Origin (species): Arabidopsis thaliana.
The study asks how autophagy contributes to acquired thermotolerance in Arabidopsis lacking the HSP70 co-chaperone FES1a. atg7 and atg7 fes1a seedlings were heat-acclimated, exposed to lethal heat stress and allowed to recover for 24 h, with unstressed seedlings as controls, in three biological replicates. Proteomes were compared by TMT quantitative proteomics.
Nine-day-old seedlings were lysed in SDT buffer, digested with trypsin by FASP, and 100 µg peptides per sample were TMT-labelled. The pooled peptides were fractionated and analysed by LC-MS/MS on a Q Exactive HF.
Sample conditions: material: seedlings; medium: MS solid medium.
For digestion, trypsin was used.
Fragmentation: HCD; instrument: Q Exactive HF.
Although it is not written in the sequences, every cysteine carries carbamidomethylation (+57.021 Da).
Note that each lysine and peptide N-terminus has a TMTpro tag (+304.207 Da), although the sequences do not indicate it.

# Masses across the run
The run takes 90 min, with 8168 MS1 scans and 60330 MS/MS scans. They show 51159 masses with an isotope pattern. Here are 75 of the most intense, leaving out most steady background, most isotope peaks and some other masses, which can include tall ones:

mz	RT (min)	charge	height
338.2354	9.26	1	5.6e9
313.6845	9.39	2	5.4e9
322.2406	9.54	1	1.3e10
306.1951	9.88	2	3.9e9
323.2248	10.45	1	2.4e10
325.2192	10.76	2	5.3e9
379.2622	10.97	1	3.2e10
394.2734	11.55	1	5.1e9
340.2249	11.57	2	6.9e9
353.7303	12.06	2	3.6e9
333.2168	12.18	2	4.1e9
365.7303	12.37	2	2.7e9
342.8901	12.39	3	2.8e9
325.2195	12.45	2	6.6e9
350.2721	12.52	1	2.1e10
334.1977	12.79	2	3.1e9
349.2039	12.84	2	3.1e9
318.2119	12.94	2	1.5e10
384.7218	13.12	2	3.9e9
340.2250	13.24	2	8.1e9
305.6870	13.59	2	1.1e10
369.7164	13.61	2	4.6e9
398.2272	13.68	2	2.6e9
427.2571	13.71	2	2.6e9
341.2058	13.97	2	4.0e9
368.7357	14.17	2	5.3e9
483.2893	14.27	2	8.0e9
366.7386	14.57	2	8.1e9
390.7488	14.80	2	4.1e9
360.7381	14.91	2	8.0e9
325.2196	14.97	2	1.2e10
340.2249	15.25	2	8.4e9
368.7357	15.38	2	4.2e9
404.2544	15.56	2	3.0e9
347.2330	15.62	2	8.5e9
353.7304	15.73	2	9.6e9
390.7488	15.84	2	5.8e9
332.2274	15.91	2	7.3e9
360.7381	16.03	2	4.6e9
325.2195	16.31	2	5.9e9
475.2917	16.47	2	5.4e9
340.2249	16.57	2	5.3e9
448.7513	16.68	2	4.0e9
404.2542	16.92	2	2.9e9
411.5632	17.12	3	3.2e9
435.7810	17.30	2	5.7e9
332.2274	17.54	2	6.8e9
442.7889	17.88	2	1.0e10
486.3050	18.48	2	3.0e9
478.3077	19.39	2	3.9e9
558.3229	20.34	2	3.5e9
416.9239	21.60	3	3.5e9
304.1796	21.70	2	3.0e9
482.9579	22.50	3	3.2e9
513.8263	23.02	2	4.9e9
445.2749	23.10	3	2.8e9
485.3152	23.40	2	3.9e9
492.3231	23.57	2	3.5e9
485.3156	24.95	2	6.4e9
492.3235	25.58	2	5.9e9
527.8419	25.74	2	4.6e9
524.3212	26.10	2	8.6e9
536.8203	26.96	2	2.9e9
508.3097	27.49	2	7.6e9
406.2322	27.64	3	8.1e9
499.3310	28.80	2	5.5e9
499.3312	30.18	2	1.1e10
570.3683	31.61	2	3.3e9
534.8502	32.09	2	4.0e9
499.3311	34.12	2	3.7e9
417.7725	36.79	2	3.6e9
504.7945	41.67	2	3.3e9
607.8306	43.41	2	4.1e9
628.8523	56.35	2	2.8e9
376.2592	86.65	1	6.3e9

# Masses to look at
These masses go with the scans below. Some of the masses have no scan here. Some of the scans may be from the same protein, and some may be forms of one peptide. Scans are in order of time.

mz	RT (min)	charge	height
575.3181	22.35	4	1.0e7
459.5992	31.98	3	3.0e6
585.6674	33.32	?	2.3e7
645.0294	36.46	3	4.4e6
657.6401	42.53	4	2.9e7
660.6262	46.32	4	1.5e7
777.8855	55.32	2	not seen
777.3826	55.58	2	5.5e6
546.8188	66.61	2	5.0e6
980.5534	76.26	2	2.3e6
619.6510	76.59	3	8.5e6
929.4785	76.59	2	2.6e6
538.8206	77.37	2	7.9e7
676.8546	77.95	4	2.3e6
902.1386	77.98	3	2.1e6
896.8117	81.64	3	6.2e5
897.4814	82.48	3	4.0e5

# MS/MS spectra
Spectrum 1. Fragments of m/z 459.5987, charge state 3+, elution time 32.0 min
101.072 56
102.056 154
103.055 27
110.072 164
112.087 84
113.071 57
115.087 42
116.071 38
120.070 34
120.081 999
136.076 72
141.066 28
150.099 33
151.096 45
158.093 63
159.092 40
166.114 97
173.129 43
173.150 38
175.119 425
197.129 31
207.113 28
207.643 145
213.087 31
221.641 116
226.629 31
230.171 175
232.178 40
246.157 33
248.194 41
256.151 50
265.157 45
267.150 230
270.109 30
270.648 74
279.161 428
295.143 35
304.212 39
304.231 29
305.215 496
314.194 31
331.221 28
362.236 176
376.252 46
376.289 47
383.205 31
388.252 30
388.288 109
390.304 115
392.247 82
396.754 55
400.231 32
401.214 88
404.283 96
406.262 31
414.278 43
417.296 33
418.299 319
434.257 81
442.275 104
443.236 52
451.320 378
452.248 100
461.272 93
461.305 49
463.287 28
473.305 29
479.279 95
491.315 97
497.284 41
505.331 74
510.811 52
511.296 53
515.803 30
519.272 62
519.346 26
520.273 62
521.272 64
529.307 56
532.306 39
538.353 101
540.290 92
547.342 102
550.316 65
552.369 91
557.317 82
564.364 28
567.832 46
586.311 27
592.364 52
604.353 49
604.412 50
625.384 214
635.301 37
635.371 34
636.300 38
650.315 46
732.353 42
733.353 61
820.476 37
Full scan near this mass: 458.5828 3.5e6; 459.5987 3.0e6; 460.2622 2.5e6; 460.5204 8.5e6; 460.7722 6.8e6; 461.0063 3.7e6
Best hit: VSLTDPERR
Conf.: fairly confident
Alternative assignments: none found
Protein: Magnesium protoporphyrin IX methyltransferase, chloroplastic (CHLM, Q9SW18)
Matched peaks:
175.119: y1
331.221: y2
166.114: y2^2+
557.317: y4
279.161: y4^2+
404.283: b1
491.315: b2
820.476: b5
158.093: y1-NH3
314.194: y2-NH3
443.236: y3-NH3
540.290: y4-NH3
270.648: y4-NH3^2+
473.305: b2-H2O
376.289: a1
102.056: imm. E
112.087: imm. R-NH3
305.215: intact tag

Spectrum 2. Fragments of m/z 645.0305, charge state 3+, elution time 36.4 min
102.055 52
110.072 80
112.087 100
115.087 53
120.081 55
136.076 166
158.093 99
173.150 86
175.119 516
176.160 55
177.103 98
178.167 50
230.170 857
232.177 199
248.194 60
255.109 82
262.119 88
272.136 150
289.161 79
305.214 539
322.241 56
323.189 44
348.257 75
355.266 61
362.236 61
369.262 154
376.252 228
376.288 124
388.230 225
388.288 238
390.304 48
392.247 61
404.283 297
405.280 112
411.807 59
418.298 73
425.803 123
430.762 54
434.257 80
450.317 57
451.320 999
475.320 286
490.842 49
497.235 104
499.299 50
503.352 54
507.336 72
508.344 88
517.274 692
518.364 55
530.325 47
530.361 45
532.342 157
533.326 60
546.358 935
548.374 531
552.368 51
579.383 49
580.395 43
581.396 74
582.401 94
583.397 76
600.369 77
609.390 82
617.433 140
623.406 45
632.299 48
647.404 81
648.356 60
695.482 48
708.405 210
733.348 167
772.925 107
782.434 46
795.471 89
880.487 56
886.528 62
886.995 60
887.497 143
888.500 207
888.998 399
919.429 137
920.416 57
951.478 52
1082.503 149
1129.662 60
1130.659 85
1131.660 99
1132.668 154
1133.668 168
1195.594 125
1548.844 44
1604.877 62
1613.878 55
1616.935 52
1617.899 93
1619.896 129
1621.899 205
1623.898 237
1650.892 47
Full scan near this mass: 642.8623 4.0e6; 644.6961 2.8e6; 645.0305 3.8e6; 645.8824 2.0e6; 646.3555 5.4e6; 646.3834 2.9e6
Best hit: KIYGETDEVNR as its M+1 isotope
Conf.: confident
Alternative assignments: none found
Protein: Magnesium protoporphyrin IX methyltransferase, chloroplastic (CHLM, Q9SW18)
Matched peaks:
175.119: y1
289.161: y2
388.230: y3
517.274: y4
632.299: y5
733.348: y6
369.262: b1^2+
425.803: b2^2+
507.336: b3^2+
600.369: b5^2+
708.405: b7^2+
772.925: b8^2+
158.093: y1-NH3
272.136: y2-NH3
102.055: imm. E
112.087: imm. R-NH3
136.076: imm. Y
305.214: intact tag

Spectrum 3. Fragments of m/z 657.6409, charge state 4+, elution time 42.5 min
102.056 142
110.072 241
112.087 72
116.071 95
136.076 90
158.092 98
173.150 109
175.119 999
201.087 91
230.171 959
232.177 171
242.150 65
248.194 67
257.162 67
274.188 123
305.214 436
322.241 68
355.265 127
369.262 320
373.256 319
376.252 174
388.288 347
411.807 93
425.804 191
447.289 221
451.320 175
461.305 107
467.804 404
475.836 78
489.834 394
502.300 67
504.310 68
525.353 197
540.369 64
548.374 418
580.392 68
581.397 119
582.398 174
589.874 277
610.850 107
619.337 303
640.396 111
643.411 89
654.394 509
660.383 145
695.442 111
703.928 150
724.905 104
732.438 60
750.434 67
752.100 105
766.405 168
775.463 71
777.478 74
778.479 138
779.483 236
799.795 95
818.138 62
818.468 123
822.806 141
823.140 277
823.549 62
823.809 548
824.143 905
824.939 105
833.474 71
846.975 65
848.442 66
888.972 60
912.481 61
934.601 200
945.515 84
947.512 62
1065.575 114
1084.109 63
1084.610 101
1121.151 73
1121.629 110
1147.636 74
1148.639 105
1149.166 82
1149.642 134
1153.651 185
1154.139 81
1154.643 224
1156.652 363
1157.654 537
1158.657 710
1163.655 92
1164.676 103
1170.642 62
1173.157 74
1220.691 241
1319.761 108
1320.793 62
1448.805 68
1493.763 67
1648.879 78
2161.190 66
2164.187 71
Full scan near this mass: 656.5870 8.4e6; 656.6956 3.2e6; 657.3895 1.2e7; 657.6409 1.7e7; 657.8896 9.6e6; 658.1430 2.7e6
Best hit: KLQAEEVGGGDKEVVR as its M+1 isotope
Conf.: confident
Alternative assignments: none found
Protein: Magnesium protoporphyrin IX methyltransferase, chloroplastic (CHLM, Q9SW18)
Matched peaks:
175.119: y1
274.188: y2
373.256: y3
502.300: y4
934.601: y5
467.804: y5^2+
1220.691: y9
610.850: y9^2+
1319.761: y10
660.383: y10^2+
1448.805: y11
724.905: y11^2+
1648.879: y13
824.939: y13^2+
888.972: y14^2+
945.515: y15^2+
369.262: b1^2+
425.804: b2^2+
489.834: b3^2+
525.353: b4^2+
589.874: b5^2+
654.394: b6^2+
703.928: b7^2+
732.438: b8^2+
846.975: b11^2+
752.100: b13^3+
818.138: b15^3+
158.092: y1-NH3
257.162: y2-NH3
102.056: imm. E
112.087: imm. R-NH3
305.214: intact tag
818.468: b15^3+ isotope

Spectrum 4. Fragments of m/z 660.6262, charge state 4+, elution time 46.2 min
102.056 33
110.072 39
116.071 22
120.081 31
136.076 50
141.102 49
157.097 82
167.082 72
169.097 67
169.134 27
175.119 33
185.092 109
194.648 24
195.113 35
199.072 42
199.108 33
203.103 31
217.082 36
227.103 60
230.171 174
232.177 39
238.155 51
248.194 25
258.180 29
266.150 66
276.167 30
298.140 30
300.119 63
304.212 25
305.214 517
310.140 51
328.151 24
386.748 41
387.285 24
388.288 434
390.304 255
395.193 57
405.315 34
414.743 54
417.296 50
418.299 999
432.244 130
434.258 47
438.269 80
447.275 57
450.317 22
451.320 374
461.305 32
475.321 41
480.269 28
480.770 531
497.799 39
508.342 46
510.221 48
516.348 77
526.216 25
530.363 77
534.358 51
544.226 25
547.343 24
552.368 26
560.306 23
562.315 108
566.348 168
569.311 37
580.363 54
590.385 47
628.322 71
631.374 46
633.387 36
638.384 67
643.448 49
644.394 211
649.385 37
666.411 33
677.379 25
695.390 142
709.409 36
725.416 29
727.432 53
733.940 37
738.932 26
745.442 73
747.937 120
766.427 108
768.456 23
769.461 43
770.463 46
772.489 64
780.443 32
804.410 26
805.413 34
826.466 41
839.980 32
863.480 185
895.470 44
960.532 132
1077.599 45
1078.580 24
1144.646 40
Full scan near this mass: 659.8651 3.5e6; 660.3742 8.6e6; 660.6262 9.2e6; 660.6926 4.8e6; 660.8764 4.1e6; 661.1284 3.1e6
Best hit: IPETTDTKPSPPAEDK as its M+1 isotope
Conf.: confident
Alternative assignments: none found
Protein: Dihydrolipoyllysine-residue succinyltransferase component of 2-oxoglutarate dehydrogenase complex 2, mitochondrial (At4g26910, Q8H107)
Matched peaks:
451.320: y1
566.348: y2
695.390: y3
766.427: y4
863.480: y5
432.244: y5^2+
960.532: y6
480.770: y6^2+
418.299: b1
644.394: b3
745.442: b4
747.937: b8^2+
839.980: b10^2+
677.379: y3-H2O
780.443: y9-NH3^2+
727.432: b4-H2O
738.932: b8-H2O^2+
390.304: a1
141.102: int PA-CO
157.097: int PS-CO
167.082: int PS-H2O
169.097: int PA
185.092: int PS
195.113: int PP
199.072: int TD-H2O
199.108: int PE-CO
203.103: int TT
217.082: int TD
227.103: int PE
266.150: int PPA
298.140: int PAE
310.140: int PET-H2O
328.151: int PET
395.193: int PPAE
510.221: int PPAED
516.348: int TK-H2O
530.363: int KP
534.358: int TK
544.226: int PETTD
631.374: int DTK-H2O
649.385: int DTK
102.056: imm. E
305.214: intact tag

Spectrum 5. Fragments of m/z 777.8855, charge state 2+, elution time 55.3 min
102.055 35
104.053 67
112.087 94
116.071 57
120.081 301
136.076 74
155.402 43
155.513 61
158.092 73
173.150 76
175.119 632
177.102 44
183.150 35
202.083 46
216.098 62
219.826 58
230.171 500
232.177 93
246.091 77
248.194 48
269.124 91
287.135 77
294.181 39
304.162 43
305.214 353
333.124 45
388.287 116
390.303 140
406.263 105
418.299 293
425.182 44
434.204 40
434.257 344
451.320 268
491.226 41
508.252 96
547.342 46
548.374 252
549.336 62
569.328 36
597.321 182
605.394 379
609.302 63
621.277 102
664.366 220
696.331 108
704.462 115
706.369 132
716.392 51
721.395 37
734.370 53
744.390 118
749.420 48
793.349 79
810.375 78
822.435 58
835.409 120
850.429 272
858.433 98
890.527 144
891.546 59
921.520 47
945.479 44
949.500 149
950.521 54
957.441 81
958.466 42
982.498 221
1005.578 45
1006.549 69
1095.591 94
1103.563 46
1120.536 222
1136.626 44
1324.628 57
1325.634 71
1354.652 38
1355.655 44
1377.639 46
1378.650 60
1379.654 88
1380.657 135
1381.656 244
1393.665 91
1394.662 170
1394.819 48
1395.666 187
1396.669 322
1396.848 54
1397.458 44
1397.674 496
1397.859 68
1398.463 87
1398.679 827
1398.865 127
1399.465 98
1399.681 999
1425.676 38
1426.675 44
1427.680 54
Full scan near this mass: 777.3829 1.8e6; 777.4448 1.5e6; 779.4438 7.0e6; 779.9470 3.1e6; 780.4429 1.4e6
Best hit: EYFNSTGFER as its M+1 isotope
Conf.: confident
Alternative assignments: none found
Protein: Magnesium protoporphyrin IX methyltransferase, chloroplastic (CHLM, Q9SW18)
Matched peaks:
175.119: y1
304.162: y2
508.252: y4
609.302: y5
696.331: y6
810.375: y7
957.441: y8
434.257: b1
597.321: b2
744.390: b3
858.433: b4
1379.654: b9
158.092: y1-NH3
287.135: y2-NH3
434.204: y3-NH3
491.226: y4-NH3
793.349: y7-NH3
406.263: a1
569.328: a2
716.392: a3
425.182: int YFN
102.055: imm. E
112.087: imm. R-NH3
120.081: imm. F
136.076: imm. Y
305.214: intact tag
1380.657: b9 isotope

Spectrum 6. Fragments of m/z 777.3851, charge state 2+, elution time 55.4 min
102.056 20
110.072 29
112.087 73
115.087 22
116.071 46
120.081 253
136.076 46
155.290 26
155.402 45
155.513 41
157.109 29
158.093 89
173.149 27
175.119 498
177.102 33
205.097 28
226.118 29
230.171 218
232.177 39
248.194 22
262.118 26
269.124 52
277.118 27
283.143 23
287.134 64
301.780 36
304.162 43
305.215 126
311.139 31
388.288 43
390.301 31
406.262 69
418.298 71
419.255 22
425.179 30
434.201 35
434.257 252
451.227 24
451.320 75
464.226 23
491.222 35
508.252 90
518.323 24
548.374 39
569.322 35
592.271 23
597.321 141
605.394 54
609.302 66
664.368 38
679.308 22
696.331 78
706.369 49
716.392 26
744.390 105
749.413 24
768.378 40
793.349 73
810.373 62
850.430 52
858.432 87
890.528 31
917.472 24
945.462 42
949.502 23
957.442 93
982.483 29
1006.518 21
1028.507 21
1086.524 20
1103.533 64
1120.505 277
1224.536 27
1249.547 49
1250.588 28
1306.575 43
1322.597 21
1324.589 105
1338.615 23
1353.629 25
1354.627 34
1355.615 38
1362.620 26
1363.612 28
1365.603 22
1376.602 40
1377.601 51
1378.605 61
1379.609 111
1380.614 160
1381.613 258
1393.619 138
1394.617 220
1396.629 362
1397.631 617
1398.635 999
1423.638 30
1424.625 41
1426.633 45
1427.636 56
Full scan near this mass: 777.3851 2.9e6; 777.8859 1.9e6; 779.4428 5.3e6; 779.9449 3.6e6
Best hit: EYFNSTGFER
Conf.: confident
Alternative assignments: none found
Protein: Magnesium protoporphyrin IX methyltransferase, chloroplastic (CHLM, Q9SW18)
Matched peaks:
175.119: y1
304.162: y2
451.227: y3
508.252: y4
609.302: y5
696.331: y6
810.373: y7
957.442: y8
1120.505: y9
434.257: b1
597.321: b2
744.390: b3
858.432: b4
945.462: b5
1103.533: b7
157.109: y1-H2O
158.093: y1-NH3
287.134: y2-NH3
434.201: y3-NH3
491.222: y4-NH3
592.271: y5-NH3
679.308: y6-NH3
793.349: y7-NH3
1028.507: b6-H2O
1362.620: b9-NH3
406.262: a1
569.322: a2
716.392: a3
917.472: a5
768.378: parent-H2O^2+
425.179: int YFN
102.056: imm. E
112.087: imm. R-NH3
120.081: imm. F
136.076: imm. Y
305.215: intact tag
1363.612: b9-NH3 isotope

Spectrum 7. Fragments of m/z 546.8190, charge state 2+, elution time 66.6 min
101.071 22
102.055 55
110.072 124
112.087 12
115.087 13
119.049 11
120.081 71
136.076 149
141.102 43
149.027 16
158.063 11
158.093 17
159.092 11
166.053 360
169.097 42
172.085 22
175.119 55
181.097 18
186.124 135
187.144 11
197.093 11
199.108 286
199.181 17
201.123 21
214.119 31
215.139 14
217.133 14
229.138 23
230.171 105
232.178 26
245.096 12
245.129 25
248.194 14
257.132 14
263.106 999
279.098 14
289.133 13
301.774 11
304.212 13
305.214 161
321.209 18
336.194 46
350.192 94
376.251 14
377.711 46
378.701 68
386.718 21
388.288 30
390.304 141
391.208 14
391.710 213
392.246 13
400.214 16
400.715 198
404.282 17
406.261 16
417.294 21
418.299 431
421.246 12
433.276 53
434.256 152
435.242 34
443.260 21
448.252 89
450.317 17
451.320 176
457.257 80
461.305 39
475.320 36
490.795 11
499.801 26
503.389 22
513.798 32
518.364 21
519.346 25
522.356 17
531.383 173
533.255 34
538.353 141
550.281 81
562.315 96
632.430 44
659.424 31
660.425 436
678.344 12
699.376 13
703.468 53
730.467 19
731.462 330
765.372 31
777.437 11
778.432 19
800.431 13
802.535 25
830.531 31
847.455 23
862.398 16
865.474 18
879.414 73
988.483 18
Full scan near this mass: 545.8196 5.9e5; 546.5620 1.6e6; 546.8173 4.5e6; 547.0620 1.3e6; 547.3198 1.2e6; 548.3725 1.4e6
Best hit: LIEAVPM(+15.99)
Conf.: confident
Alternative assignments: none found
Protein: Magnesium protoporphyrin IX methyltransferase, chloroplastic (CHLM, Q9SW18)
Matched peaks:
166.053: y1
263.106: y2
418.299: b1
531.383: b2
660.425: b3
731.462: b4
830.531: b5
199.108: y2-CH4SO
245.096: y2-H2O
390.304: a1
503.389: a2
632.430: a3
703.468: a4
802.535: a5
102.055: imm. E
305.214: intact tag

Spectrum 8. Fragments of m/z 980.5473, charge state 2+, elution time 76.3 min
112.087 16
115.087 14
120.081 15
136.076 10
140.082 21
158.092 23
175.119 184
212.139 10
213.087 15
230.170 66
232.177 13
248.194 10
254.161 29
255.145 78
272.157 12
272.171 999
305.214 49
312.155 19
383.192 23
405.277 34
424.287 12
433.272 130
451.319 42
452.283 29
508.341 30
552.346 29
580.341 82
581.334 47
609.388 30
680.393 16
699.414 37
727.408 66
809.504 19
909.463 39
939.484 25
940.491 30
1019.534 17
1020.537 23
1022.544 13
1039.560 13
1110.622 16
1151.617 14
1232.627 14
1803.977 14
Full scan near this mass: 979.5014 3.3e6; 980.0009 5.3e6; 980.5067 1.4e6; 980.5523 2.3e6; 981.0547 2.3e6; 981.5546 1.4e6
Best hit: FEVNDLESLTGK
Conf.: fairly confident
Alternative assignments: none found
Protein: Magnesium protoporphyrin IX methyltransferase, chloroplastic (CHLM, Q9SW18)
Matched peaks:
451.319: y1
508.341: y2
609.388: y3
809.504: y5
452.283: b1
680.393: b3
909.463: b5
1022.544: b6
424.287: a1
120.081: imm. F
305.214: intact tag

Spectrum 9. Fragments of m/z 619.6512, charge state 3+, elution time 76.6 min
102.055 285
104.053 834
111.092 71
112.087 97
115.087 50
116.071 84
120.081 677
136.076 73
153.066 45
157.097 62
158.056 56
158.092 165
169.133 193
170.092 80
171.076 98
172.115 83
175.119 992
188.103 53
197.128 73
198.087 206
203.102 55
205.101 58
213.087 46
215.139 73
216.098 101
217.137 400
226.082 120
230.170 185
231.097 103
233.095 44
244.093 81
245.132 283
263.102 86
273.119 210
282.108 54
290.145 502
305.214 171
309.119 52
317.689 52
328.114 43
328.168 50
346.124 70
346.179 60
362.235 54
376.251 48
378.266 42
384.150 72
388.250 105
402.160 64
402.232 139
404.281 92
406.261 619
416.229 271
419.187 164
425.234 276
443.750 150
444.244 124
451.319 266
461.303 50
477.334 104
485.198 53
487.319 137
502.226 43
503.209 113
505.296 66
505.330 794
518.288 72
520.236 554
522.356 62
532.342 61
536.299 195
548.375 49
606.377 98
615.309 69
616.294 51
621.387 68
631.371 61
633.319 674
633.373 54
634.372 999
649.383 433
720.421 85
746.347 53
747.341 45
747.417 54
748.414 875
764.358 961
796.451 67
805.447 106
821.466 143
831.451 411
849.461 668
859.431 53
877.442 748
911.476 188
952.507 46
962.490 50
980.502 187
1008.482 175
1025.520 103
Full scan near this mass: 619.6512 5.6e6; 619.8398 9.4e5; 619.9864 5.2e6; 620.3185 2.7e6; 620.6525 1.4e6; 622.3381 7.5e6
Best hit: TVENTMLMLTEDR
Conf.: confident
Alternative assignments: none found
Protein: Magnesium protoporphyrin IX methyltransferase, chloroplastic (CHLM, Q9SW18)
Matched peaks:
175.119: y1
290.145: y2
419.187: y3
520.236: y4
633.319: y5
764.358: y6
877.442: y7
1008.482: y8
406.261: b1
505.330: b2
634.372: b3
748.414: b4
849.461: b5
980.502: b6
158.092: y1-NH3
273.119: y2-NH3
402.160: y3-NH3
502.226: y4-H2O
503.209: y4-NH3
615.309: y5-H2O
616.294: y5-NH3
746.347: y6-H2O
859.431: y7-H2O
487.319: b2-H2O
831.451: b5-H2O
962.490: b6-H2O
378.266: a1
477.334: a2
606.377: a3
720.421: a4
821.466: a5
952.507: a6
188.103: int NT-CO
197.128: int LT-H2O
198.087: int NT-H2O
203.102: int TE-CO
205.101: int TM-CO
213.087: int TE-H2O
215.139: int LT
216.098: int NT
217.137: int ML-CO
226.082: int EN-H2O
231.097: int TE
233.095: int TM
244.093: int EN
245.132: int ML
328.114: int TED-H2O
328.168: int TML-H2O
346.124: int TED
346.179: int TML
102.055: imm. E
104.053: imm. M
112.087: imm. R-NH3
305.214: intact tag

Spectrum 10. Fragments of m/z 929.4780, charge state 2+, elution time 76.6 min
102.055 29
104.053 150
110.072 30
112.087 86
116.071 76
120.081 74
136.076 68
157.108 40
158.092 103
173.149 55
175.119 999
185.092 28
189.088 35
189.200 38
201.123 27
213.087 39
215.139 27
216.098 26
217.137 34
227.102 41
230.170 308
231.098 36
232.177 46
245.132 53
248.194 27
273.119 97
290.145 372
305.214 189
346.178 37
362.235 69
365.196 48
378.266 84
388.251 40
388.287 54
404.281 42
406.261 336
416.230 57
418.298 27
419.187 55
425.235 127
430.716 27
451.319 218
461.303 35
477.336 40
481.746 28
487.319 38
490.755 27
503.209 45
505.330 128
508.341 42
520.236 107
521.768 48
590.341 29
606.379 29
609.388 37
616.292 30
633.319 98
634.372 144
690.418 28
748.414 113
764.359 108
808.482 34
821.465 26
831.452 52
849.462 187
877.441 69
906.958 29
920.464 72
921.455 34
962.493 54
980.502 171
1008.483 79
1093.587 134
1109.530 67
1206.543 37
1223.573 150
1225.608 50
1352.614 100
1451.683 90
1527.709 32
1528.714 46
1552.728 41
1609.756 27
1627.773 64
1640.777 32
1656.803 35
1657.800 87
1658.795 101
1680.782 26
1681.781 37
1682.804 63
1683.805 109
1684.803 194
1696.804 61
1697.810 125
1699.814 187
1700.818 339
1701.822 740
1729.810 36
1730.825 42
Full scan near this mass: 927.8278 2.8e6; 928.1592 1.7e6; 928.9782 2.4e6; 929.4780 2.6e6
Best hit: TVENTMLMLTEDR as its M+1 isotope
Conf.: confident
Alternative assignments: none found
Protein: Magnesium protoporphyrin IX methyltransferase, chloroplastic (CHLM, Q9SW18)
Matched peaks:
175.119: y1
290.145: y2
419.187: y3
520.236: y4
633.319: y5
764.359: y6
877.441: y7
1008.483: y8
1109.530: y9
1223.573: y10
1352.614: y11
1451.683: y12
406.261: b1
505.330: b2
634.372: b3
748.414: b4
849.462: b5
980.502: b6
1093.587: b7
157.108: y1-H2O
158.092: y1-NH3
273.119: y2-NH3
503.209: y4-NH3
616.292: y5-NH3
430.716: y7-NH3^2+
1206.543: y10-NH3
487.319: b2-H2O
831.452: b5-H2O
962.493: b6-H2O
378.266: a1
477.336: a2
606.379: a3
821.465: a5
920.464: parent-NH3^2+
213.087: int TE-H2O
215.139: int LT
216.098: int NT
217.137: int ML-CO
231.098: int TE
245.132: int ML
346.178: int TML
102.055: imm. E
104.053: imm. M
112.087: imm. R-NH3
305.214: intact tag

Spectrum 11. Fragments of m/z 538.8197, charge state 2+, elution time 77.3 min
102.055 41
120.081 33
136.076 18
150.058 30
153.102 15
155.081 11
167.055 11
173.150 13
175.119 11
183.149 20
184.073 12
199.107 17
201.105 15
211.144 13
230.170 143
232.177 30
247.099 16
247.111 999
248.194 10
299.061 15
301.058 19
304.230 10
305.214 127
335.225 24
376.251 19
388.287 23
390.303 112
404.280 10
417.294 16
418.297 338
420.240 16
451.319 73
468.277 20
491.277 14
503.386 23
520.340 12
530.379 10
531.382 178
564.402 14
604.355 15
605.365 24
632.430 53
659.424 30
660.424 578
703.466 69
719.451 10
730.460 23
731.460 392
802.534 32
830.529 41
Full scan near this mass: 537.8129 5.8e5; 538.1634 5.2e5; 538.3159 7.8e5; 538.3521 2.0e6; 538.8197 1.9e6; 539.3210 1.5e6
Against scan 7, this peptide measures about 16.00 Da lighter. Shared peaks include that scan's b1, b2, b3, b4 and b5. Shifted by that mass: scan 7's y1 to 150.058, y2 to 247.111.
Best hit: LIEAVPM
Conf.: fairly confident
Alternative assignments: none found
Protein: Magnesium protoporphyrin IX methyltransferase, chloroplastic (CHLM, Q9SW18)
Matched peaks:
150.058: y1
247.111: y2
418.297: b1
531.382: b2
660.424: b3
731.460: b4
830.529: b5
390.303: a1
503.386: a2
632.430: a3
703.466: a4
802.534: a5
102.055: imm. E
305.214: intact tag

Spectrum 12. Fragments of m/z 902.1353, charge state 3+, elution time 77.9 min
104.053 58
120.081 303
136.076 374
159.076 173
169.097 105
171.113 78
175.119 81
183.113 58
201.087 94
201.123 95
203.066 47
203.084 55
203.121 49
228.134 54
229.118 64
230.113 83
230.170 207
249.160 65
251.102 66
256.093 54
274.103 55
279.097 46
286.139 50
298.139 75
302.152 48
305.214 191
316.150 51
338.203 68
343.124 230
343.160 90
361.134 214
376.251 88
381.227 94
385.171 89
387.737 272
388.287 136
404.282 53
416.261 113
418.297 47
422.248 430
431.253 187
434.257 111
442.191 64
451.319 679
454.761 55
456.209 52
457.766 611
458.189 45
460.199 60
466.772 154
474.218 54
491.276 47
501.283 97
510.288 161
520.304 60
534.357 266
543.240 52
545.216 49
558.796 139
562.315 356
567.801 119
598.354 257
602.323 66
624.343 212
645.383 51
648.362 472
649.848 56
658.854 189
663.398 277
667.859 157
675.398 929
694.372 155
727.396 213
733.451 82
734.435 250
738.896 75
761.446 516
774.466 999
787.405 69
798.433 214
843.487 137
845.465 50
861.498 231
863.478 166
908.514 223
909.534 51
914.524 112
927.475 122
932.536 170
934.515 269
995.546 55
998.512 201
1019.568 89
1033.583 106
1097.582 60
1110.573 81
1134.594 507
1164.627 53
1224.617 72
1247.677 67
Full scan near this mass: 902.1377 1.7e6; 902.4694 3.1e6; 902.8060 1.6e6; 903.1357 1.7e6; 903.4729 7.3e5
Best hit: EGAIVSASDISAAMVAEAEM(+15.99)K
Conf.: confident
Alternative assignments: none found
Protein: Magnesium protoporphyrin IX methyltransferase, chloroplastic (CHLM, Q9SW18)
Matched peaks:
451.319: y1
598.354: y2
727.396: y3
798.433: y4
927.475: y5
998.512: y6
1097.582: y7
434.257: b1
491.276: b2
562.315: b3
675.398: b4
774.466: b5
861.498: b6
932.536: b7
1019.568: b8
1134.594: b9
1247.677: b10
534.357: y2-CH4SO
663.398: y3-CH4SO
734.435: y4-CH4SO
863.478: y5-CH4SO
934.515: y6-CH4SO
1033.583: y7-CH4SO
1164.627: y8-CH4SO
843.487: b6-H2O
914.524: b7-H2O
230.113: int SAA
256.093: int ASD-H2O
274.103: int ASD
298.139: int SDI-H2O
302.152: int AMV
316.150: int SDI
361.134: int SASD
104.053: imm. M
305.214: intact tag

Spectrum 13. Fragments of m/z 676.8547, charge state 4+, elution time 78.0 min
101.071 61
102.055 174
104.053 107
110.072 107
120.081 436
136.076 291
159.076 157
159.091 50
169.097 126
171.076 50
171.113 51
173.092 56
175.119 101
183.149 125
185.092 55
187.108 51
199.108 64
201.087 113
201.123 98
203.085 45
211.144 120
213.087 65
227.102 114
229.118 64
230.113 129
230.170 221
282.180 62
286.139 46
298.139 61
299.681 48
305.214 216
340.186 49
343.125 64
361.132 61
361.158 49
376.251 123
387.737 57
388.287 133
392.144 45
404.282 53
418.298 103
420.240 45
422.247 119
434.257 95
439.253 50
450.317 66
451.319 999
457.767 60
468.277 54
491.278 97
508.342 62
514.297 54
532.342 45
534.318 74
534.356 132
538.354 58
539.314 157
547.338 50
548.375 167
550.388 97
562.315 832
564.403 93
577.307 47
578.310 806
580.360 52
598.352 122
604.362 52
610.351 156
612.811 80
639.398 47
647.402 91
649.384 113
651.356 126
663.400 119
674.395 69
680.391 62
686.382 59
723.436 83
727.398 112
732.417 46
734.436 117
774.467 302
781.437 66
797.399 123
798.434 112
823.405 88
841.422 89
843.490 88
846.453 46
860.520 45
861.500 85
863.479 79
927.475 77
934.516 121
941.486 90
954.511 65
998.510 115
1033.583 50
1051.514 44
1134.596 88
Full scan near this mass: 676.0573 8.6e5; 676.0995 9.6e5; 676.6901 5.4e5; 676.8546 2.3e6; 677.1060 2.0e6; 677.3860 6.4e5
The same neutral mass as scan 12, at another charge and at about the same time. Recurring here: scan 12's b6, b9, y1, y2, y3, y4, y5 and y6.
Best hit: EGAIVSASDISAAMVAEAEM(+15.99)K
Conf.: confident
Alternative assignments: none found
Protein: Magnesium protoporphyrin IX methyltransferase, chloroplastic (CHLM, Q9SW18)
Matched peaks:
451.319: y1
598.352: y2
299.681: y2^2+
727.398: y3
798.434: y4
927.475: y5
998.510: y6
434.257: b1
491.278: b2
562.315: b3
774.467: b5
861.500: b6
1134.596: b9
534.356: y2-CH4SO
663.400: y3-CH4SO
734.436: y4-CH4SO
863.479: y5-CH4SO
934.516: y6-CH4SO
1033.583: y7-CH4SO
843.490: b6-H2O
534.318: a3
230.113: int SAA
102.055: imm. E
104.053: imm. M
305.214: intact tag

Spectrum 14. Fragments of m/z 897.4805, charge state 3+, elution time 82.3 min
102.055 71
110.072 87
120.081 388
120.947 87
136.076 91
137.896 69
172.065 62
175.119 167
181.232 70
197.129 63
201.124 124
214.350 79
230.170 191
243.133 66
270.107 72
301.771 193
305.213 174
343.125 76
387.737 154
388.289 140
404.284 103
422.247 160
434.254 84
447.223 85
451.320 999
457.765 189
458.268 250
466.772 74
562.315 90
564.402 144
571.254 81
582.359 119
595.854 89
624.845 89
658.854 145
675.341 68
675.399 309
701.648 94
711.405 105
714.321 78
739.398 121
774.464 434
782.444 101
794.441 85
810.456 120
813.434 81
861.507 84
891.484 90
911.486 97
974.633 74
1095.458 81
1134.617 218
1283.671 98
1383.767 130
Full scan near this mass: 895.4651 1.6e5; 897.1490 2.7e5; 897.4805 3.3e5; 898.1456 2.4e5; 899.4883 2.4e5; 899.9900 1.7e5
Best hit: EGAIVSASDISAAMVAEAEMK as its M+2 isotope
Conf.: confident
Alternative assignments: none found
Protein: Magnesium protoporphyrin IX methyltransferase, chloroplastic (CHLM, Q9SW18)
Matched peaks:
451.320: y1
582.359: y2
711.405: y3
782.444: y4
911.486: y5
1283.671: y9
434.254: b1
562.315: b3
675.399: b4
774.464: b5
861.507: b6
1134.617: b9
102.055: imm. E
305.213: intact tag

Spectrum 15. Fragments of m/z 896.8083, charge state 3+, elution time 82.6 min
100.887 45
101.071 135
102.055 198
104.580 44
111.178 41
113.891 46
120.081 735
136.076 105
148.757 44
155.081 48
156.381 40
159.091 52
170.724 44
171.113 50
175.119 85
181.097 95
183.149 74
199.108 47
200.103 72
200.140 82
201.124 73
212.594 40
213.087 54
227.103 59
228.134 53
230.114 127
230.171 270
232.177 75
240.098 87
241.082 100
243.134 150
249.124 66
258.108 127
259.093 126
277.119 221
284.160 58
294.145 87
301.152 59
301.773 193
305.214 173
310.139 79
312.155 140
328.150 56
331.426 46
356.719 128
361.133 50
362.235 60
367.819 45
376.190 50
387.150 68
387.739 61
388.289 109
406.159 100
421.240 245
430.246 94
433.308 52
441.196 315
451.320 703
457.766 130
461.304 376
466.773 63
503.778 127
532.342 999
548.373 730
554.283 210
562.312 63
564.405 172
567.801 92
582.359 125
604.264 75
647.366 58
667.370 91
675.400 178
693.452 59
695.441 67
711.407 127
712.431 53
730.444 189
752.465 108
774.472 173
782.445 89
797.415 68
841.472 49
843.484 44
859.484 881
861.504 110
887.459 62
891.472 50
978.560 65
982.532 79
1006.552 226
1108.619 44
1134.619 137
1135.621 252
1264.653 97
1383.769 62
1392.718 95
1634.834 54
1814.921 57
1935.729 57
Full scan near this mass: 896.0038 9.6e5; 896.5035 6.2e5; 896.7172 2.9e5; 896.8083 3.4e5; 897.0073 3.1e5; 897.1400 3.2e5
Relative to scan 12, the neutral mass is about 15.98 Da lighter. Recurring here: scan 12's b3, b4, b5, b6 and y1. Moved by the same mass: that scan's y2 to 582.359, y3 to 711.407, y4 to 782.445, y6 to 982.532.
Best hit: EGAIVSASDISAAMVAEAEMK
Conf.: fairly confident
Alternative assignments: none found
Protein: Magnesium protoporphyrin IX methyltransferase, chloroplastic (CHLM, Q9SW18)
Matched peaks:
451.320: y1
582.359: y2
711.407: y3
782.445: y4
982.532: y6
562.312: b3
675.400: b4
774.472: b5
861.504: b6
1134.619: b9
433.308: y1-H2O
843.484: b6-H2O
102.055: imm. E
305.214: intact tag

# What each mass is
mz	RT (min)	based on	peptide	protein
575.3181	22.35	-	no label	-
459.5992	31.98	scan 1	VSLTDPERR	CHLM
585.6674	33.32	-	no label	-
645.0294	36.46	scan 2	KIYGETDEVNR as its M+1 isotope	CHLM
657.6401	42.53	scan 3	KLQAEEVGGGDKEVVR as its M+1 isotope	CHLM
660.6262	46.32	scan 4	IPETTDTKPSPPAEDK as its M+1 isotope	At4g26910
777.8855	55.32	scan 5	EYFNSTGFER as its M+1 isotope	CHLM
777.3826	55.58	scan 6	EYFNSTGFER	CHLM
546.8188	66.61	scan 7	LIEAVPM(+15.99)	CHLM
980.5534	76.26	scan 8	FEVNDLESLTGK	CHLM
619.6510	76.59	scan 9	TVENTMLMLTEDR	CHLM
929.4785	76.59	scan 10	TVENTMLMLTEDR as its M+1 isotope	CHLM
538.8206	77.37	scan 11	LIEAVPM	CHLM
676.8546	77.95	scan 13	EGAIVSASDISAAMVAEAEM(+15.99)K	CHLM
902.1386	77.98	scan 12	EGAIVSASDISAAMVAEAEM(+15.99)K	CHLM
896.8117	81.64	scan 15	EGAIVSASDISAAMVAEAEMK	CHLM
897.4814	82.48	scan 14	EGAIVSASDISAAMVAEAEMK as its M+2 isotope	CHLM

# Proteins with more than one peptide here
- Scans 1, 2, 3, 5, 6, 7, 8, 9, 10, 11, 12, 13, 14 and 15: 8 peptides of Magnesium protoporphyrin IX methyltransferase, chloroplastic (CHLM, Q9SW18). These scans cover residues 69-77, 79-104, 107-117, 129-141, 165-185, 198-209 and 306-312 of its 312 residues.